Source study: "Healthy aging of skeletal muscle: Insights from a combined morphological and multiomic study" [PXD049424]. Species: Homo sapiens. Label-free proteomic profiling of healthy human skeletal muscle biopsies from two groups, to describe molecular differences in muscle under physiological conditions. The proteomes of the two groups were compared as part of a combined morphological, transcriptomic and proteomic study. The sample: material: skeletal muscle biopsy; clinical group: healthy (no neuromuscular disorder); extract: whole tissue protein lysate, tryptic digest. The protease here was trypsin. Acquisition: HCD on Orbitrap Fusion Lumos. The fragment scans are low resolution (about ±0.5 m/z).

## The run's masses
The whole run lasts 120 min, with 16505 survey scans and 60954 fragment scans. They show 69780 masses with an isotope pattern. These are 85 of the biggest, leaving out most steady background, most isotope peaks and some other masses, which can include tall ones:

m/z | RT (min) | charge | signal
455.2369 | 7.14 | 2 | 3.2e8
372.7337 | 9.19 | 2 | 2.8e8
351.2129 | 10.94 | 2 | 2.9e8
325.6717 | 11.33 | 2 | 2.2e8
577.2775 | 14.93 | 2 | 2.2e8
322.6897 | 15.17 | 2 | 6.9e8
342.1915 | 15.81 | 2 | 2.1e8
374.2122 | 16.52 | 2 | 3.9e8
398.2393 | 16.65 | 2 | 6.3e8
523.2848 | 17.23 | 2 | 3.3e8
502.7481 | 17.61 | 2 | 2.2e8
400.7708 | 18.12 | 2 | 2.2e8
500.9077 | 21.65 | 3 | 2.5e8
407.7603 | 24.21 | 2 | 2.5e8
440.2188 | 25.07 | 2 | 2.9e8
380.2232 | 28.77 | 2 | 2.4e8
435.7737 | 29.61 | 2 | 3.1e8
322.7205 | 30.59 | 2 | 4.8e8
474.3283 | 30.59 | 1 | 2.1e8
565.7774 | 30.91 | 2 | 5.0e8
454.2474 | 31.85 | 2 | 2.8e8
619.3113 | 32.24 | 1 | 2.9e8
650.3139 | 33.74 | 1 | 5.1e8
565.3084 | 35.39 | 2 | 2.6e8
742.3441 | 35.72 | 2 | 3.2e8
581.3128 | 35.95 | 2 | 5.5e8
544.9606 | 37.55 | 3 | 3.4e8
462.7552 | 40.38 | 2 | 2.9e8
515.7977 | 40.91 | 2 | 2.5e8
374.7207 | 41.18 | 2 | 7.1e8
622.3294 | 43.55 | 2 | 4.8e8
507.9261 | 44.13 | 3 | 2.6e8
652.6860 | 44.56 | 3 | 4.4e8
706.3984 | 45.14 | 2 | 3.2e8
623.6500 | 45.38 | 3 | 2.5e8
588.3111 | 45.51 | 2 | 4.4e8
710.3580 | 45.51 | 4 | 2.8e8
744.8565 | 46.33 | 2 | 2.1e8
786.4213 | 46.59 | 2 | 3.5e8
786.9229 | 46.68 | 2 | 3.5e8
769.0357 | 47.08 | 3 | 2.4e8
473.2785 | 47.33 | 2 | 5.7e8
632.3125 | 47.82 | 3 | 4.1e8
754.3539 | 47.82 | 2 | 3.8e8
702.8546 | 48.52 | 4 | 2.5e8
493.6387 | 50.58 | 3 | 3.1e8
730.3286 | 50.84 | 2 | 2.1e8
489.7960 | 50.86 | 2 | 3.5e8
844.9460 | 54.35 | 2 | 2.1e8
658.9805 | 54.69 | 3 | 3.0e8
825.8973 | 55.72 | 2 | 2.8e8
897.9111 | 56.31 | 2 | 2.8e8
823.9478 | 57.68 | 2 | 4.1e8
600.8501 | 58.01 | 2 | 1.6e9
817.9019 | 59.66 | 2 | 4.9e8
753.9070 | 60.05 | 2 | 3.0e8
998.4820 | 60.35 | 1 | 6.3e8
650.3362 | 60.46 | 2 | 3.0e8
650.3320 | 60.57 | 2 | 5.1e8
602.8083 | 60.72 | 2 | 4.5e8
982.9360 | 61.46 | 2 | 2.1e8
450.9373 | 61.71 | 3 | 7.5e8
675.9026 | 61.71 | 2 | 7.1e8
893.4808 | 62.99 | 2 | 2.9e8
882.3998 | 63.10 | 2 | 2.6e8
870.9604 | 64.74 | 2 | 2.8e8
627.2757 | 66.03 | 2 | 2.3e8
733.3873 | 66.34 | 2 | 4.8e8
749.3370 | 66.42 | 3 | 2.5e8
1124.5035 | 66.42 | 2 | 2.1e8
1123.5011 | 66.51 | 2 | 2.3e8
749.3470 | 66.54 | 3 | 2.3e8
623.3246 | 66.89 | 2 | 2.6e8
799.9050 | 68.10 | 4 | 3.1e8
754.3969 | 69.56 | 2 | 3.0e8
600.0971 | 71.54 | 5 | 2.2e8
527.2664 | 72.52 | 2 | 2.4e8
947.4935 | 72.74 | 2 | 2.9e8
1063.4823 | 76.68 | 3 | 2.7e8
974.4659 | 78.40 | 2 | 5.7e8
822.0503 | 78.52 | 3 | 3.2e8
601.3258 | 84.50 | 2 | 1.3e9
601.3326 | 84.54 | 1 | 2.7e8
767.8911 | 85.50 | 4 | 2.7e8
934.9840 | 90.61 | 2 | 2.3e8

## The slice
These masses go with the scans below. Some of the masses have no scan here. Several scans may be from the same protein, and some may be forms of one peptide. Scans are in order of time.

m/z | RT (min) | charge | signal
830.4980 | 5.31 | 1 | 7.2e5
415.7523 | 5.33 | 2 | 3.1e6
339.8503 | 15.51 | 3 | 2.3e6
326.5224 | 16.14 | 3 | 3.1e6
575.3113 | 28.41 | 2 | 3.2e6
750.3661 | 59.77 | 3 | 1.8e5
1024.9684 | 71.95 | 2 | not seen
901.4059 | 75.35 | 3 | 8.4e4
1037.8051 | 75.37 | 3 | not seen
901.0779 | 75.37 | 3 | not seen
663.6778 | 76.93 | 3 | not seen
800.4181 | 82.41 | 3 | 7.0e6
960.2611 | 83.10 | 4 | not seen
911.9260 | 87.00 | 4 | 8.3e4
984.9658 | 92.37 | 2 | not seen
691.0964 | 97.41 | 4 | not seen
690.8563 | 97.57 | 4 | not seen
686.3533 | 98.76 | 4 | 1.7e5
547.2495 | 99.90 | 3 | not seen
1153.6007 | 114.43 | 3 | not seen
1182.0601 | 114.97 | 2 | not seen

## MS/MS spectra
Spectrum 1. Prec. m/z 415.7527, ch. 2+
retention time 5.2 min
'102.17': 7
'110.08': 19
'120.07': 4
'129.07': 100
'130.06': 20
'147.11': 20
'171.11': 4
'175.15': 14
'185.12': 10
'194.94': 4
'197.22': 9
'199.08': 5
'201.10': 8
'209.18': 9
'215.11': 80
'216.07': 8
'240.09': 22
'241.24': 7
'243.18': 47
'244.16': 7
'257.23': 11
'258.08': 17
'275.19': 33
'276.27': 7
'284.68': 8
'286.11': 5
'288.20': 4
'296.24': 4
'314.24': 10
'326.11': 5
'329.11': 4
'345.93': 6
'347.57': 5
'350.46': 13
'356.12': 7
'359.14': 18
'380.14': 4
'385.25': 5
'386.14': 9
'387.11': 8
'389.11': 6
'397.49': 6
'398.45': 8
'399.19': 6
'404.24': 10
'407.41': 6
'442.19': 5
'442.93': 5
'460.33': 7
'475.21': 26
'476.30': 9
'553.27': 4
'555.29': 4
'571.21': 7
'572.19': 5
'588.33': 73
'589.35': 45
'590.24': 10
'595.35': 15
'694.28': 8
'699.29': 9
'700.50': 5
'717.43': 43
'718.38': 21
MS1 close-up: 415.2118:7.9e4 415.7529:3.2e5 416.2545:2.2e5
Assigned peaks:
147.11,y(1)
275.19,y(2)
404.24,y(3)
475.21,y(4)
588.33,y(5)
717.43,y(6)
359.14,y(6)^2
243.18,b(2)
356.12,b(3)
129.07,y(1)-H2O
257.23,y(2)-H2O
258.08,y(2)-NH3
215.11,a(2)
476.30,y(4) 13C
718.38,y(6) 13C
Top candidate: LELAEKK 90%

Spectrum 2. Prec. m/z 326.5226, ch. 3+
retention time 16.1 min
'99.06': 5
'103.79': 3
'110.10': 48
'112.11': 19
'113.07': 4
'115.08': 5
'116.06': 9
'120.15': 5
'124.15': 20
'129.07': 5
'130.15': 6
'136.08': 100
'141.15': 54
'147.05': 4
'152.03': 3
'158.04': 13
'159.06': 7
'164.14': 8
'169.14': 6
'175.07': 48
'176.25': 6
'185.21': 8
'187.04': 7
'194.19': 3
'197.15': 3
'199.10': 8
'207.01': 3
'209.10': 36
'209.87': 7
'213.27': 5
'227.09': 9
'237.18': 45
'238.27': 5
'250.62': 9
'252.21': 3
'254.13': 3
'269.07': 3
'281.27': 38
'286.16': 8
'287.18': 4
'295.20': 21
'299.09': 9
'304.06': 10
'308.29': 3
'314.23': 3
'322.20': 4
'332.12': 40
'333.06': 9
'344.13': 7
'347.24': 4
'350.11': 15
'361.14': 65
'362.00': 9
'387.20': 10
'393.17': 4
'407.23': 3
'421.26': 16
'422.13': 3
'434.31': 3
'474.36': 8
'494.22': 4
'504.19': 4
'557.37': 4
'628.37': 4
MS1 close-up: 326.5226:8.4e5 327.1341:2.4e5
Assigned peaks:
175.07,y(1)
304.06,y(2)
361.14,y(3)
557.37,y(5)
628.37,y(6)
237.18,b(2)
350.11,b(3)
421.26,b(4)
504.19,b(5)
158.04,y(1)-NH3
286.16,y(2)-H2O
344.13,y(3)-NH3
209.10,a(2)
322.20,a(3)
110.10,immonium H
362.00,y(3) 13C
422.13,b(4) 13C
Top candidate: HVLAT[Dehydrated]LGER 90%

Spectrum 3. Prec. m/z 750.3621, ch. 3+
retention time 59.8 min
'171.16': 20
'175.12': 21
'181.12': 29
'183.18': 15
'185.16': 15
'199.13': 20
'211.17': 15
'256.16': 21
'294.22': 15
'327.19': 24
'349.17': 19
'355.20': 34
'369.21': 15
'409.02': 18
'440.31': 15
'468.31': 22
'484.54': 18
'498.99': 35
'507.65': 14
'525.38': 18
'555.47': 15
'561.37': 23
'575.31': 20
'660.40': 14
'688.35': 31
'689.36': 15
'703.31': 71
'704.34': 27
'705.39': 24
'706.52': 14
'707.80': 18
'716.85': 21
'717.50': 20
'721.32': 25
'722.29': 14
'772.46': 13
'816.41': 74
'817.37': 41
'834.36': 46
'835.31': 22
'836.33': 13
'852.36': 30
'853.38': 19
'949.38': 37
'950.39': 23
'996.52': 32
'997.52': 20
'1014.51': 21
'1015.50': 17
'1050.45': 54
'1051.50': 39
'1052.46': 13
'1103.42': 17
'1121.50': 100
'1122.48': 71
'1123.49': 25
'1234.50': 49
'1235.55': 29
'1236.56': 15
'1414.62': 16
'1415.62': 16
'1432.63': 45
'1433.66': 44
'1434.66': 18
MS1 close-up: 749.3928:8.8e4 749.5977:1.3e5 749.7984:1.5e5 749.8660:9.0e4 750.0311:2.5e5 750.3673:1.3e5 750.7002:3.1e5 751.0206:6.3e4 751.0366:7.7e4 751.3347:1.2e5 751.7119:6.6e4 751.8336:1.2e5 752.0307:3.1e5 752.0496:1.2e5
Assigned peaks: -
Top candidate: none found

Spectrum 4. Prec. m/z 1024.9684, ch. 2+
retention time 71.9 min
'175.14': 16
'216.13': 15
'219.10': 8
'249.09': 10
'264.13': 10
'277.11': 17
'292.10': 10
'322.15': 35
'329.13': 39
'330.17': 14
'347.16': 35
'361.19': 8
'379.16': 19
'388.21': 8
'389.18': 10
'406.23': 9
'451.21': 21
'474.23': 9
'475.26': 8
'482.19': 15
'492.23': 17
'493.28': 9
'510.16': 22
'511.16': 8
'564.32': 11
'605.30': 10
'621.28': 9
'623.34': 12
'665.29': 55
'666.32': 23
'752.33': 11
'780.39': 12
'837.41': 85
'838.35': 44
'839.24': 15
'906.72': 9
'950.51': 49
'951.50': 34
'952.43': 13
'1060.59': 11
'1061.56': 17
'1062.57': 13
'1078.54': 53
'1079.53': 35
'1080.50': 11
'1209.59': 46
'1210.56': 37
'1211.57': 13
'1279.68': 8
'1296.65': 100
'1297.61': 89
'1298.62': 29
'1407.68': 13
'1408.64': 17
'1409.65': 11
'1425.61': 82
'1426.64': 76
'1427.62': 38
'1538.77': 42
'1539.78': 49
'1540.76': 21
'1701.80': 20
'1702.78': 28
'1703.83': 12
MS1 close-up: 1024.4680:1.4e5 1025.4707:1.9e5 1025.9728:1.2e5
Assigned peaks:
175.14,y(1)
322.15,y(2)
451.21,y(3)
564.32,y(4)
665.29,y(5)
780.39,y(6)
837.41,y(7)
950.51,y(8)
1078.54,y(9)
1209.59,y(10)
1296.65,y(11)
1425.61,y(12)
1538.77,y(13)
1701.80,y(14)
219.10,b(2)
347.16,b(3)
510.16,b(4)
623.34,b(5)
752.33,b(6)
1211.57,b(10)
1060.59,y(9)-H2O
1061.56,y(9)-NH3
1279.68,y(11)-NH3
1407.68,y(12)-H2O
1408.64,y(12)-NH3
329.13,b(3)-H2O
492.23,b(4)-H2O
605.30,b(5)-H2O
482.19,a(4)
511.16,b(4) 13C
666.32,y(5) 13C
838.35,y(7) 13C
951.50,y(8) 13C
1062.57,y(9)-NH3 13C
1079.53,y(9) 13C
1210.56,y(10) 13C
1297.61,y(11) 13C
1409.65,y(12)-NH3 13C
1426.64,y(12) 13C
1539.78,y(13) 13C
Top candidate: MSQYLESMQIGDTIEFR isolated at M+1 55% / MSQYLESMQ[Deamidated]IGDTIEFR 30% / anything else 15%
Either deamidation, or the instrument picked a heavier isotope.

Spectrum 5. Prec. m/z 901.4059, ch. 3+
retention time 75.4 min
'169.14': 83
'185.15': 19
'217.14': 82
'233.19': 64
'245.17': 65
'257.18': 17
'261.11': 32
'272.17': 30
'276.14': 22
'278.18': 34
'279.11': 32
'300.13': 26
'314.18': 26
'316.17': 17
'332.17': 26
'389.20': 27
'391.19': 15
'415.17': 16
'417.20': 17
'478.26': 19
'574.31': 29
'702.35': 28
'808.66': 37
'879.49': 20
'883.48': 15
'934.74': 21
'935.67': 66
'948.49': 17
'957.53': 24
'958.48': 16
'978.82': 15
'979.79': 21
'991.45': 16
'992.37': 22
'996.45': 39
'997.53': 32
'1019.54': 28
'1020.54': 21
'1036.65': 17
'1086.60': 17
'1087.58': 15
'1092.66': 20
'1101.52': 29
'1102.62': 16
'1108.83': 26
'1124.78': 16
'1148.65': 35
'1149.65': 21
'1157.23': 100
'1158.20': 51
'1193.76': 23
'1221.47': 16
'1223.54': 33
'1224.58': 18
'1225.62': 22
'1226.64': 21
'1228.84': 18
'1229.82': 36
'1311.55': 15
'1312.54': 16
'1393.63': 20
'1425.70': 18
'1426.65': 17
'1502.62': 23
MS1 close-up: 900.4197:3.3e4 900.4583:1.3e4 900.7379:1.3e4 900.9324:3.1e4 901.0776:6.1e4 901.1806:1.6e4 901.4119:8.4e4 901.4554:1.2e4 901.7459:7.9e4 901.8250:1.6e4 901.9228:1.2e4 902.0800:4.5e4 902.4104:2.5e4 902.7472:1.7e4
Assigned peaks:
574.31,y(5)
702.35,y(6)
948.49,y(8)
1019.54,y(9)
1148.65,y(10)
1311.55,y(11)
1425.70,y(12)
935.67,y(16)^2
1036.65,y(18)^2
1193.76,y(21)^2
245.17,b(2)
316.17,b(3)
991.45,b(18)-H2O^2
217.14,a(2)
1020.54,y(9) 13C
1149.65,y(10) 13C
1426.65,y(12) 13C
Top candidate: LMAGQEDSNGC[Carbamidomethyl]INYEAFVKHIMSS isolated at M+1 35% / LMAGQEDSN[Deamidated]GC[Carbamidomethyl]INYEAFVKHIMSS 30% / LMAGQEDSNGC[Carbamidomethyl]IN[Deamidated]YEAFVKHIMSS 5% / anything else 30%

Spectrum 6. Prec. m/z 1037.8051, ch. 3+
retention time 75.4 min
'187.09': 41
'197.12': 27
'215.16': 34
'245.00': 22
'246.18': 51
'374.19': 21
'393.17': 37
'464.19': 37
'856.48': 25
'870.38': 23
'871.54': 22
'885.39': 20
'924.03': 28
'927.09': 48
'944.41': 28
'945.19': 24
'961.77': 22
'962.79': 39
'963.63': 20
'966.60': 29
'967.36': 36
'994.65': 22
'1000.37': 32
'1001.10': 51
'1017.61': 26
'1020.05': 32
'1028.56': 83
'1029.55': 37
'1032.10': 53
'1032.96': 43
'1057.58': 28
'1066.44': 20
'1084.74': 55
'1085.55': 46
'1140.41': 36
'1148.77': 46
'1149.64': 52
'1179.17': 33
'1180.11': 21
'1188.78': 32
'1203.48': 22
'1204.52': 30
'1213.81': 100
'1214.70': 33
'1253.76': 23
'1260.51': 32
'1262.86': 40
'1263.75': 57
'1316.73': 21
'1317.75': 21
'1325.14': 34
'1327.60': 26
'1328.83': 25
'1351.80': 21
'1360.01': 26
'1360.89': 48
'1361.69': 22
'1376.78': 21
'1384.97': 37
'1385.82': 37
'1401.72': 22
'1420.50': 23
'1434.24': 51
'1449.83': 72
Assigned peaks:
246.18,y(2)
393.17,y(3)
464.19,y(4)
870.38,y(7)
1401.72,y(12)
927.09,y(16)^2
962.79,y(17)^2
1084.74,y(19)^2
1148.77,y(20)^2
1262.86,y(22)^2
885.39,y(23)^3
1384.97,y(24)^2
1000.37,y(26)^3
215.16,b(2)
944.41,b(8)
1057.58,b(9)
1316.73,b(12)
1260.51,b(22)^2
1360.01,b(24)^2
1253.76,y(22)-H2O^2
187.09,a(2)
197.12,b(2)-H2O or y(3)^2
966.60,y(25)^3 or y(8)-NH3
1032.10,precursor-H2O^3
Top candidate: LTEDEVEKLMAGQEDSNGC[Carbamidomethyl]INYEAFVK and a sodium ion in place of a proton (+21.982 Da), position not fixed by the fragments 90%

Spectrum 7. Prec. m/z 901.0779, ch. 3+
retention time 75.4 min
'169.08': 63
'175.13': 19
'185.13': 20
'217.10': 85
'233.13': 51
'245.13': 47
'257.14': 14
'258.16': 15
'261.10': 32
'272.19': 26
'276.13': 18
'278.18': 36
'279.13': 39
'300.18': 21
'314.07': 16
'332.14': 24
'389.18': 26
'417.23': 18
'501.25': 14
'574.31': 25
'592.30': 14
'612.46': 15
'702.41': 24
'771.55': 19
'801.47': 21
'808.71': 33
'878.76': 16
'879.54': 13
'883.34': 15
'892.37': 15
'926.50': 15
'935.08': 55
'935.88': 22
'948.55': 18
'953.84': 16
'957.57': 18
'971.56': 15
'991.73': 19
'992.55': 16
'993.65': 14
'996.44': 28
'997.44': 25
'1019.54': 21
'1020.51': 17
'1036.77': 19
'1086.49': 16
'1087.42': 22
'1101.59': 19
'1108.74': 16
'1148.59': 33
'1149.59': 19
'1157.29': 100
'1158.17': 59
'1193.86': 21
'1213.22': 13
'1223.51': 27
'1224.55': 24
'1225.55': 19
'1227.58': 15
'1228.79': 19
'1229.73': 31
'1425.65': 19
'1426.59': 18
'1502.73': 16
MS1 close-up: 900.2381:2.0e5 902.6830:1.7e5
Assigned peaks:
574.31,y(5)
702.41,y(6)
801.47,y(7)
948.55,y(8)
1019.54,y(9)
1148.59,y(10)
1425.65,y(12)
878.76,y(15)^2
1036.77,y(18)^2
1193.86,y(21)^2
245.13,b(2)
501.25,b(5)
175.13,y(2)-H2O
926.50,y(16)-H2O^2
991.73,b(18)-H2O^2
217.10,a(2)
1020.51,y(9) 13C
1149.59,y(10) 13C
1426.59,y(12) 13C
Top candidate: LMAGQEDSNGC[Carbamidomethyl]INYEAFVKHIMSS 99%

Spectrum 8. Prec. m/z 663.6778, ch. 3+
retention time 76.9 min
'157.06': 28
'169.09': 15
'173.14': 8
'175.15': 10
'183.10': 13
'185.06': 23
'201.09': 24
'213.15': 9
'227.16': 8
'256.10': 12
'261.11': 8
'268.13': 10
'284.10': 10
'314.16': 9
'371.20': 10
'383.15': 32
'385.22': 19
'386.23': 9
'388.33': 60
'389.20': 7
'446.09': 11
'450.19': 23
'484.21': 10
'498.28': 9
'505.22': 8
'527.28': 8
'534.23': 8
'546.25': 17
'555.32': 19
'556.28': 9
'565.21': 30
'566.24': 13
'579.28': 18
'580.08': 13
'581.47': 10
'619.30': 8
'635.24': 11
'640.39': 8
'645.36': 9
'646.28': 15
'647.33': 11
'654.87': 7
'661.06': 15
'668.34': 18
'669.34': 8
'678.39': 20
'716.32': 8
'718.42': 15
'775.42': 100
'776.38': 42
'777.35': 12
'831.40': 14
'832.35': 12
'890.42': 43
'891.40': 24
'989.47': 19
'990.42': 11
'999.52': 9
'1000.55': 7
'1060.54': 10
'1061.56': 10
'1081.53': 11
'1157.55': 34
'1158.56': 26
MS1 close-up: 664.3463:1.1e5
Assigned peaks:
175.15,y(1)
450.19,y(4)
565.21,y(5)
678.39,y(6)
775.42,y(7)
388.33,y(7)^2
890.42,y(8)
989.47,y(9)
1060.54,y(10)
1157.55,y(11)
579.28,y(11)^2
661.06,y(12)^2
185.06,b(2)
256.10,b(3)
385.22,b(4)
498.28,b(5)
555.32,b(6)
668.34,b(7)
831.40,b(8)
999.52,b(10)
527.28,a(6)
640.39,a(7)
157.06,a(2) or y(1)-H2O
556.28,b(6) 13C
566.24,y(5) 13C
669.34,b(7) 13C
776.38,y(7) 13C
891.40,y(8) 13C
990.42,y(9) 13C
1158.56,y(11) 13C
Top candidate: AIAELGIYPAVDPLDSTSR isolated at M+1 65% / anything else 35%

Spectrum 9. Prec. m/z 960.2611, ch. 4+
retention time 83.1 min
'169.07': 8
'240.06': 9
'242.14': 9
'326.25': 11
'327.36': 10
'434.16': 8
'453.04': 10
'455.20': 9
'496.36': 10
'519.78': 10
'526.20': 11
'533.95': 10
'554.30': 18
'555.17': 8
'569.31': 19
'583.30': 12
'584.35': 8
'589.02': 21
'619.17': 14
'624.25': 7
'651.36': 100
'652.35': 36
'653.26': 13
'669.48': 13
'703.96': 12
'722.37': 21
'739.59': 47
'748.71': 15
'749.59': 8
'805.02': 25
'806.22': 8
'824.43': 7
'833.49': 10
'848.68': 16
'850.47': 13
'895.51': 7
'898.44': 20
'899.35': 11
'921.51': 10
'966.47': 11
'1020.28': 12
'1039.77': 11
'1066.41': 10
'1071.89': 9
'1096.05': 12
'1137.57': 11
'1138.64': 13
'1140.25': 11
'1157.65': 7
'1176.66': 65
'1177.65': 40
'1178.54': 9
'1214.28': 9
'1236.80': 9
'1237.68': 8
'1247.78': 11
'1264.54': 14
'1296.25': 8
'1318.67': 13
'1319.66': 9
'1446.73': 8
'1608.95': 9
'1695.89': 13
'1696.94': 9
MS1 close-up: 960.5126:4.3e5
Assigned peaks:
554.30,y(6)
651.36,y(7)
326.25,y(7)^2
722.37,y(8)
850.47,y(9)
921.51,y(10)
1176.66,y(13)
589.02,y(13)^2
1247.78,y(14)
624.25,y(14)^2
1318.67,y(15)
824.43,y(18)^2
1071.89,y(23)^2
898.44,b(8)
1066.41,b(10)
533.95,b(10)^2
1137.57,b(11)
569.31,b(11)^2
669.48,b(13)^2
748.71,b(15)^2
1608.95,b(16)
805.02,b(16)^2
1695.89,b(17)
848.68,b(17)^2
1039.77,b(21)^2
1096.05,b(22)^2
1296.25,b(26)^2
833.49,y(9)-NH3
739.59,b(15)-H2O^2
555.17,y(6) 13C
652.35,y(7) 13C
899.35,b(8) 13C
1177.65,y(13) 13C
1696.94,b(17) 13C
Top candidate: YRLPPGVDPAAVTSALSPEGVLSIQ[Deamidated]AAPASAQAPPPAAAK 75% / YRLPPGVDPAAVTSALSPEGVLSIQAAPASAQAPPPAAAK isolated at M+1 10% / anything else 15%

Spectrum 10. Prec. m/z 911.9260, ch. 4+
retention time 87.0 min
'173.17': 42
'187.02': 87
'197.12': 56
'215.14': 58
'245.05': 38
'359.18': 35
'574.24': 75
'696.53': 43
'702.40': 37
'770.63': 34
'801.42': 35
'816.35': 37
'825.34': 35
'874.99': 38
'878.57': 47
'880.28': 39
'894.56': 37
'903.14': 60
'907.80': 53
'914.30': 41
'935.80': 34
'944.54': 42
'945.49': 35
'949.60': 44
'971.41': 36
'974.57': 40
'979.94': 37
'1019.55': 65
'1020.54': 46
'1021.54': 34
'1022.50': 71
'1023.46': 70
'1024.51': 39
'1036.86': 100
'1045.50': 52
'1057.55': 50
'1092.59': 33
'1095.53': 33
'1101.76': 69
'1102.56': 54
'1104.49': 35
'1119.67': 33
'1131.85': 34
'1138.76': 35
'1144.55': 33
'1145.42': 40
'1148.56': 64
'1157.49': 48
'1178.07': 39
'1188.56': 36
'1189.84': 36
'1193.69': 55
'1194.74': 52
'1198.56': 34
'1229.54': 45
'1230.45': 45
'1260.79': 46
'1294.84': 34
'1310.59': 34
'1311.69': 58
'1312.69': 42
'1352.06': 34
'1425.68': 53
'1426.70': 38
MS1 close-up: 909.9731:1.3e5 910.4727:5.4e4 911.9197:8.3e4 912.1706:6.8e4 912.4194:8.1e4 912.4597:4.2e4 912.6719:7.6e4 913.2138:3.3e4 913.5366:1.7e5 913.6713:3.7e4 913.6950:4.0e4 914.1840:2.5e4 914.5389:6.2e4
Compared with scan 7, the neutral mass is about 943.46 Da heavier. Shared peaks include that scan's y(5), y(6), y(7), y(9), y(10), y(12), y(18)^2 and y(21)^2. Shifted by that mass: that scan's b(2) to 1188.56 (b(10) here).
Assigned peaks:
574.24,y(5)
702.40,y(6)
801.42,y(7)
1019.55,y(9)
1148.56,y(10)
1311.69,y(11)
1425.68,y(12)
935.80,y(16)^2
1036.86,y(18)^2
1193.69,y(21)^2
1229.54,y(22)^2
1294.84,y(23)^2
215.14,b(2)
816.35,b(7)
944.54,b(8)
1057.55,b(9)
1188.56,b(10)
197.12,b(2)-H2O
1020.54,y(9) 13C
1312.69,y(11) 13C
1426.70,y(12) 13C
Top candidate: LTEDEVEKLMAGQEDSNGC[Carbamidomethyl]INYEAFVKHIMSS 90%

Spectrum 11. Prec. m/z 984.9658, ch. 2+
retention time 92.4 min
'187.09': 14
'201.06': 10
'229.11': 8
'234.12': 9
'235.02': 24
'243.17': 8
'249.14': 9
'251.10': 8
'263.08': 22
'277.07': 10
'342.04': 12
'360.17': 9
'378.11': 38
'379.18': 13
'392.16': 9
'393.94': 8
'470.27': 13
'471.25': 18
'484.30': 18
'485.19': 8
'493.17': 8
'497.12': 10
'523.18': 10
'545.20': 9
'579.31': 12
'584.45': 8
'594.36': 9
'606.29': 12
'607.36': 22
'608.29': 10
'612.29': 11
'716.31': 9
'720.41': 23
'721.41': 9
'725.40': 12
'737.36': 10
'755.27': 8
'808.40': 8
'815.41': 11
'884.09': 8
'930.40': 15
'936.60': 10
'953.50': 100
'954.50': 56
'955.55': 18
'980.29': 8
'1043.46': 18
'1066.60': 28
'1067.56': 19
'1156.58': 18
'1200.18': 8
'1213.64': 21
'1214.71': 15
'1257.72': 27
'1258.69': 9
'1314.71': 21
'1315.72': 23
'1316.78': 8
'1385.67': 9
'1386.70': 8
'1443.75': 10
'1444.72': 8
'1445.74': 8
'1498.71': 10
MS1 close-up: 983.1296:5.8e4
Assigned peaks:
234.12,y(2)
484.30,y(4)
612.29,y(5)
725.40,y(6)
953.50,y(8)
1066.60,y(9)
1213.64,y(10)
607.36,y(10)^2
1314.71,y(11)
1443.75,y(12)
263.08,b(2)
378.11,b(3)
755.27,b(6)
594.36,y(5)-H2O
360.17,b(3)-H2O
235.02,a(2)
497.12,a(4)
379.18,b(3) 13C
485.19,y(4) 13C
954.50,y(8) 13C
1067.56,y(9) 13C
1214.71,y(10) 13C
1444.72,y(12) 13C
Top candidate: MMDFETFLPMLQHISK isolated at M+1 70% / anything else 30%

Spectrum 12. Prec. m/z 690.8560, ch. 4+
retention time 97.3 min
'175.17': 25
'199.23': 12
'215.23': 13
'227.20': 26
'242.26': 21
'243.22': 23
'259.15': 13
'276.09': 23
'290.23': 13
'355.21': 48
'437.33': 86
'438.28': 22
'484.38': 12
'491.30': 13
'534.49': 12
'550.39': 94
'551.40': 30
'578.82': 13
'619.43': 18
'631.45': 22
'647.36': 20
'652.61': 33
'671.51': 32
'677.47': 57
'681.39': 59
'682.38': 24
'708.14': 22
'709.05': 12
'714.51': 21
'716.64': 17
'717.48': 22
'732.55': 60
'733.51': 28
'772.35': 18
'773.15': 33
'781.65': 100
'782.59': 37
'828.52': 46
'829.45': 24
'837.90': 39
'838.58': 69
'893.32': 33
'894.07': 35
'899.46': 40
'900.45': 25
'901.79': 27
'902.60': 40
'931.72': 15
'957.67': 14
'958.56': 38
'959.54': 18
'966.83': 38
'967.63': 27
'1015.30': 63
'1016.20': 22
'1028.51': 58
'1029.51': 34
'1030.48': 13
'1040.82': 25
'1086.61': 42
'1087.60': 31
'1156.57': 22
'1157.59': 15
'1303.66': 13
Assigned peaks:
175.17,y(1)
290.23,y(2)
437.33,y(3)
550.39,y(4)
681.39,y(5)
828.52,y(6)
899.46,y(7)
1028.51,y(8)
1156.57,y(9)
1303.66,y(10)
652.61,y(10)^2
781.65,y(12)^2
837.90,y(13)^2
901.79,y(14)^2
1015.30,y(16)^2
242.26,b(2)
355.21,b(3)
484.38,b(4)
631.45,b(5)
732.55,b(6)
958.56,b(8)
1086.61,b(9)
931.72,b(15)^2
1040.82,b(17)^2
957.67,y(15)-H2O^2
714.51,b(6)-H2O
966.83,y(15)^2 or b(16)^2
438.28,y(3) 13C
551.40,y(4) 13C
682.38,y(5) 13C
733.51,b(6) 13C
900.45,y(7) 13C
959.54,b(8) 13C
1029.51,y(8) 13C
1087.60,b(9) 13C
1157.59,y(9) 13C
Top candidate: IKIEFTPEQIEEFKEAFMLFDR 99%

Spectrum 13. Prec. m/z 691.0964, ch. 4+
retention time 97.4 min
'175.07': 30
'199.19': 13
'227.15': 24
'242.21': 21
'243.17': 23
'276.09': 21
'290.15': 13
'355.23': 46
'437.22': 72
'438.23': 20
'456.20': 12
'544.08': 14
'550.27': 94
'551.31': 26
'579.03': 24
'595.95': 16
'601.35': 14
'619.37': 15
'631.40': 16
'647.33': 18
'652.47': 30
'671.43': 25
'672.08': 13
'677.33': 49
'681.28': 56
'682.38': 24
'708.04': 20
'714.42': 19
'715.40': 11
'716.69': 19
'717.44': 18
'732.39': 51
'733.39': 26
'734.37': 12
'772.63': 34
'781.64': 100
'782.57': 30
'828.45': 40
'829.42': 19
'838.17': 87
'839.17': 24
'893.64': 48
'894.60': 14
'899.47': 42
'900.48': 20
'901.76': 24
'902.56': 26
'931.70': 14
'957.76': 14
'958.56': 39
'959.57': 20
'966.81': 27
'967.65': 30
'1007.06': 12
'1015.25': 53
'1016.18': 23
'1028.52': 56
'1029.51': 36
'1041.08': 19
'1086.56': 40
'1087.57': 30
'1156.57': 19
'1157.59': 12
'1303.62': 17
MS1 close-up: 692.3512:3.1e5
Against scan 12, this peptide measures about 0.96 Da heavier. Shared peaks include scan 12's y(7), y(8), y(9), y(10), y(10)^2, y(12)^2, y(13)^2 and y(16)^2.
Assigned peaks:
175.07,y(1)
290.15,y(2)
437.22,y(3)
550.27,y(4)
681.28,y(5)
828.45,y(6)
899.47,y(7)
1028.52,y(8)
1156.57,y(9)
1303.62,y(10)
652.47,y(10)^2
781.64,y(12)^2
838.17,y(13)^2
902.56,y(14)^2
1015.25,y(16)^2
677.33,y(16)^3
242.21,b(2)
355.23,b(3)
631.40,b(5)
732.39,b(6)
958.56,b(8)
967.65,b(16)^2
1041.08,b(17)^2
708.04,y(11)-H2O^2
714.42,b(6)-H2O
579.03,y(9)^2 or b(14)^3
438.23,y(3) 13C
551.31,y(4) 13C
682.38,y(5) 13C
733.39,b(6) 13C
900.48,y(7) 13C
959.57,b(8) 13C
1029.51,y(8) 13C
1157.59,y(9) 13C
Top candidate: IKIEFTPEQ[Deamidated]IEEFKEAFMLFDR 80% / IKIEFTPEQIEEFKEAFMLFDR isolated at M+1 5% / anything else 15%
Either deamidation, or the instrument picked a heavier isotope.

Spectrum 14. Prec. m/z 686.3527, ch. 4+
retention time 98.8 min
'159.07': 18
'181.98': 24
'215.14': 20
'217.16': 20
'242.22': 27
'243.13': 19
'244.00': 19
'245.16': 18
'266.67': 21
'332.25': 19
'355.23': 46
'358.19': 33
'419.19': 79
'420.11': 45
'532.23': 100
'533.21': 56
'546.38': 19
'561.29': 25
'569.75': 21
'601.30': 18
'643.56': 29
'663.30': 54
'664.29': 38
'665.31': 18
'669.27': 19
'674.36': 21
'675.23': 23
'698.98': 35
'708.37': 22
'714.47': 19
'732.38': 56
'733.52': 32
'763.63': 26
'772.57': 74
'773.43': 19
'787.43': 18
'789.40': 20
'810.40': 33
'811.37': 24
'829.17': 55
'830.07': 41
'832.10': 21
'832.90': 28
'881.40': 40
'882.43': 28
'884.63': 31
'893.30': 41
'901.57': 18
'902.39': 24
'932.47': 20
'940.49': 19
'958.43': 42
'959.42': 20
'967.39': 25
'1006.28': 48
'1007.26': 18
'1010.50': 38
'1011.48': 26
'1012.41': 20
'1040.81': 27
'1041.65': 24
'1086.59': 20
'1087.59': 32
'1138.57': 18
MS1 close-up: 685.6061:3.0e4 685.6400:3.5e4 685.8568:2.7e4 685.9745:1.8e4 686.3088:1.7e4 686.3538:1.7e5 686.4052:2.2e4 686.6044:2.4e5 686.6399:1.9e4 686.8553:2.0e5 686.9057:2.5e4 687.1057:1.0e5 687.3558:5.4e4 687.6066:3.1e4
Compared with scan 12, this peptide measures about 18.01 Da lighter. Recurring here: scan 12's b(2), b(3), b(6), b(8), b(9) and b(17)^2. Moved by the same mass: scan 12's y(3) to 419.19, y(4) to 532.23, y(5) to 663.30, y(6) to 810.40, y(7) to 881.40.
Assigned peaks:
419.19,y(3)
532.23,y(4)
266.67,y(4)^2
663.30,y(5)
332.25,y(5)^2
810.40,y(6)
881.40,y(7)
1010.50,y(8)
1138.57,y(9)
569.75,y(9)^2
772.57,y(12)^2
829.17,y(13)^2
893.30,y(14)^2
1006.28,y(16)^2
242.22,b(2)
355.23,b(3)
732.38,b(6)
958.43,b(8)
1086.59,b(9)
1040.81,b(17)^2
714.47,b(6)-H2O
940.49,b(8)-H2O
733.52,b(6) 13C
882.43,y(7) 13C
959.42,b(8) 13C
1011.48,y(8) 13C
Top candidate: IKIEFTPEQIEEFKEAFMLFD[Dehydrated]R 85% / anything else 15%

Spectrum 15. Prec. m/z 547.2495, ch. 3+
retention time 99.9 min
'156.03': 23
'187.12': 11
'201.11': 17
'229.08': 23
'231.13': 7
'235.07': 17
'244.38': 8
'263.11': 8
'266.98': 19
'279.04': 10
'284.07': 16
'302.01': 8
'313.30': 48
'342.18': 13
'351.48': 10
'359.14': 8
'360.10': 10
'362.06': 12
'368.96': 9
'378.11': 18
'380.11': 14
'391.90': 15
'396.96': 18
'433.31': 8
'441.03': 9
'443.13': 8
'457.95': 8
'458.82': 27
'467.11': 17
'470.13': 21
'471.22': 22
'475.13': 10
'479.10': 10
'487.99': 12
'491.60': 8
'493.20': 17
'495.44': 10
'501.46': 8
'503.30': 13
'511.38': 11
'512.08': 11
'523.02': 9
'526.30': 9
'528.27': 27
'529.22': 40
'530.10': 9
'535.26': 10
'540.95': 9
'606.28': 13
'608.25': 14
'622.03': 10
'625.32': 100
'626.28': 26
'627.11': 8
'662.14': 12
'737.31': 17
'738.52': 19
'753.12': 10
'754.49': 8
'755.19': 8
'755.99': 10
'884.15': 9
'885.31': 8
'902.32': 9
Assigned peaks:
156.03,y(1)
284.07,y(2)
528.27,y(4)
625.32,y(5)
313.30,y(5)^2
263.11,b(2)
902.32,b(7)
608.25,y(5)-NH3
360.10,b(3)-H2O
235.07,a(2)
378.11,b(3) or b(6)^2
755.19,b(6) or y(12)^2
626.28,y(5) 13C
Top candidate: MMDFETFLPMLQH 99%

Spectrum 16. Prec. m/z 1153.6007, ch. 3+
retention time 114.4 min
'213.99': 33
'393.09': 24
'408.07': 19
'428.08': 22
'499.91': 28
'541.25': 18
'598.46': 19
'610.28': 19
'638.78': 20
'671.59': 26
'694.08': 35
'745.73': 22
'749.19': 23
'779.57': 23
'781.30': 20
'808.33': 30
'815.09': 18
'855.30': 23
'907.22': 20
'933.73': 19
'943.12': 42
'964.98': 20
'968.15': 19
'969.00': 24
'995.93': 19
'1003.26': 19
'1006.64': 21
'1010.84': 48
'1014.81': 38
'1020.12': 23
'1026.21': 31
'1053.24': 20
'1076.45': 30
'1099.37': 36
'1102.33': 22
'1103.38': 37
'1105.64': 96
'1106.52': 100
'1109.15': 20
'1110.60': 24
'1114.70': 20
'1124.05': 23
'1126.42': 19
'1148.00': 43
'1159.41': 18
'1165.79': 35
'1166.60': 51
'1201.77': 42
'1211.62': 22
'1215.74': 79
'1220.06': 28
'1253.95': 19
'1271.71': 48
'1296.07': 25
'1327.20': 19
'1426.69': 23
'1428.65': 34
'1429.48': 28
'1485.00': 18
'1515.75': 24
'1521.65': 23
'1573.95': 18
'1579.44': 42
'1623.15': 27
Assigned peaks: -
Top candidate: no peptide assigned

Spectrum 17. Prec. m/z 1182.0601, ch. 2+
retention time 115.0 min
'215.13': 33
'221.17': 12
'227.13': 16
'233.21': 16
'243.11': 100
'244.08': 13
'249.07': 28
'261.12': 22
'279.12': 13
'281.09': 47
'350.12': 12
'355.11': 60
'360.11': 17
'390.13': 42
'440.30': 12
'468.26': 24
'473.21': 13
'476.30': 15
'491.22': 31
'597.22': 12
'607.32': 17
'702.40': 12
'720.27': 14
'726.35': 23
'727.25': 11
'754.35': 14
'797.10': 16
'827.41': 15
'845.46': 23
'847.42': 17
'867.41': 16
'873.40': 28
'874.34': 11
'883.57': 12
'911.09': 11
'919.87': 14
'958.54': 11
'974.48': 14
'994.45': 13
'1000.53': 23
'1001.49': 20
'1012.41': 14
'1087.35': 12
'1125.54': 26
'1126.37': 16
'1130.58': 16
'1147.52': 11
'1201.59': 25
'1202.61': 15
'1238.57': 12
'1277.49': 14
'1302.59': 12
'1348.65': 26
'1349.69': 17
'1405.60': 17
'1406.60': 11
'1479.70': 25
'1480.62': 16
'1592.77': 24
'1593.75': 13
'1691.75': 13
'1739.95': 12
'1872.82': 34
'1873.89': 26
Assigned peaks:
281.09,y(2)
1000.53,y(8)
1147.52,y(9)
1405.60,y(11)
1872.82,y(15)
1125.54,y(18)^2
243.11,b(2)
390.13,b(3)
491.22,b(4)
845.46,b(7)
958.54,b(8)
1691.75,b(14)
919.87,b(15)^2
1130.58,y(9)-NH3
473.21,b(4)-H2O
827.41,b(7)-H2O
215.13,a(2)
1592.77,a(13)
1406.60,y(11) 13C
1873.89,y(15) 13C
Top candidate: IEFTPEQIEEFKEAFMLFD 99%

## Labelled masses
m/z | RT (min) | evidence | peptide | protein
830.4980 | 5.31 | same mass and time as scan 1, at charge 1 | LELAEKK | -
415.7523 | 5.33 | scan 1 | LELAEKK | -
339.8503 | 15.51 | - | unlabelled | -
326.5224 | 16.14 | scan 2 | HVLAT[Dehydrated]LGER | MYL3
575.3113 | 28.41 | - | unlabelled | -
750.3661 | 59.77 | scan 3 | unlabelled | -
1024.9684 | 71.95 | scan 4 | MSQYLESMQIGDTIEFR isolated at M+1 (uncertain) | CYB5R3
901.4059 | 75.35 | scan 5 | LMAGQEDSNGC[Carbamidomethyl]INYEAFVKHIMSS isolated at M+1 (only a guess) | MYL3, if the peptide is right
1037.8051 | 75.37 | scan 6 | LTEDEVEKLMAGQEDSNGC[Carbamidomethyl]INYEAFVK and a sodium ion in place of a proton (+21.982 Da), position not fixed by the fragments | MYL3
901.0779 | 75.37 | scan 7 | LMAGQEDSNGC[Carbamidomethyl]INYEAFVKHIMSS | MYL3
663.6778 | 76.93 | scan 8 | AIAELGIYPAVDPLDSTSR isolated at M+1 (uncertain) | ATP5F1B, if the peptide is right
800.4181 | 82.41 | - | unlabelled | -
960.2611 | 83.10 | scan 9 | YRLPPGVDPAAVTSALSPEGVLSIQ[Deamidated]AAPASAQAPPPAAAK (modification uncertain) | HSPB6
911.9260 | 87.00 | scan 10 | LTEDEVEKLMAGQEDSNGC[Carbamidomethyl]INYEAFVKHIMSS | MYL3
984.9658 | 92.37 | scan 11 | MMDFETFLPMLQHISK isolated at M+1 (uncertain) | MYL3, if the peptide is right
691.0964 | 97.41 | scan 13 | IKIEFTPEQ[Deamidated]IEEFKEAFMLFDR (uncertain) | MYL3
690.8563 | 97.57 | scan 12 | IKIEFTPEQIEEFKEAFMLFDR | MYL3
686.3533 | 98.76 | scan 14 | IKIEFTPEQIEEFKEAFMLFD[Dehydrated]R | MYL3
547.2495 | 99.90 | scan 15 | MMDFETFLPMLQH | MYL3
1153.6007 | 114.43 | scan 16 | unlabelled | -
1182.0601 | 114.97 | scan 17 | IEFTPEQIEEFKEAFMLFD | MYL3

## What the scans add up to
- Scans 2, 6, 7, 10, 12, 13, 14, 15 and 17: 7 peptides of Myosin light chain 3 (MYL3, P08590). These scans cover residues 42-63, 108-120 and 155-195 of its 195 residues. Scans 5 and 11 may belong here too.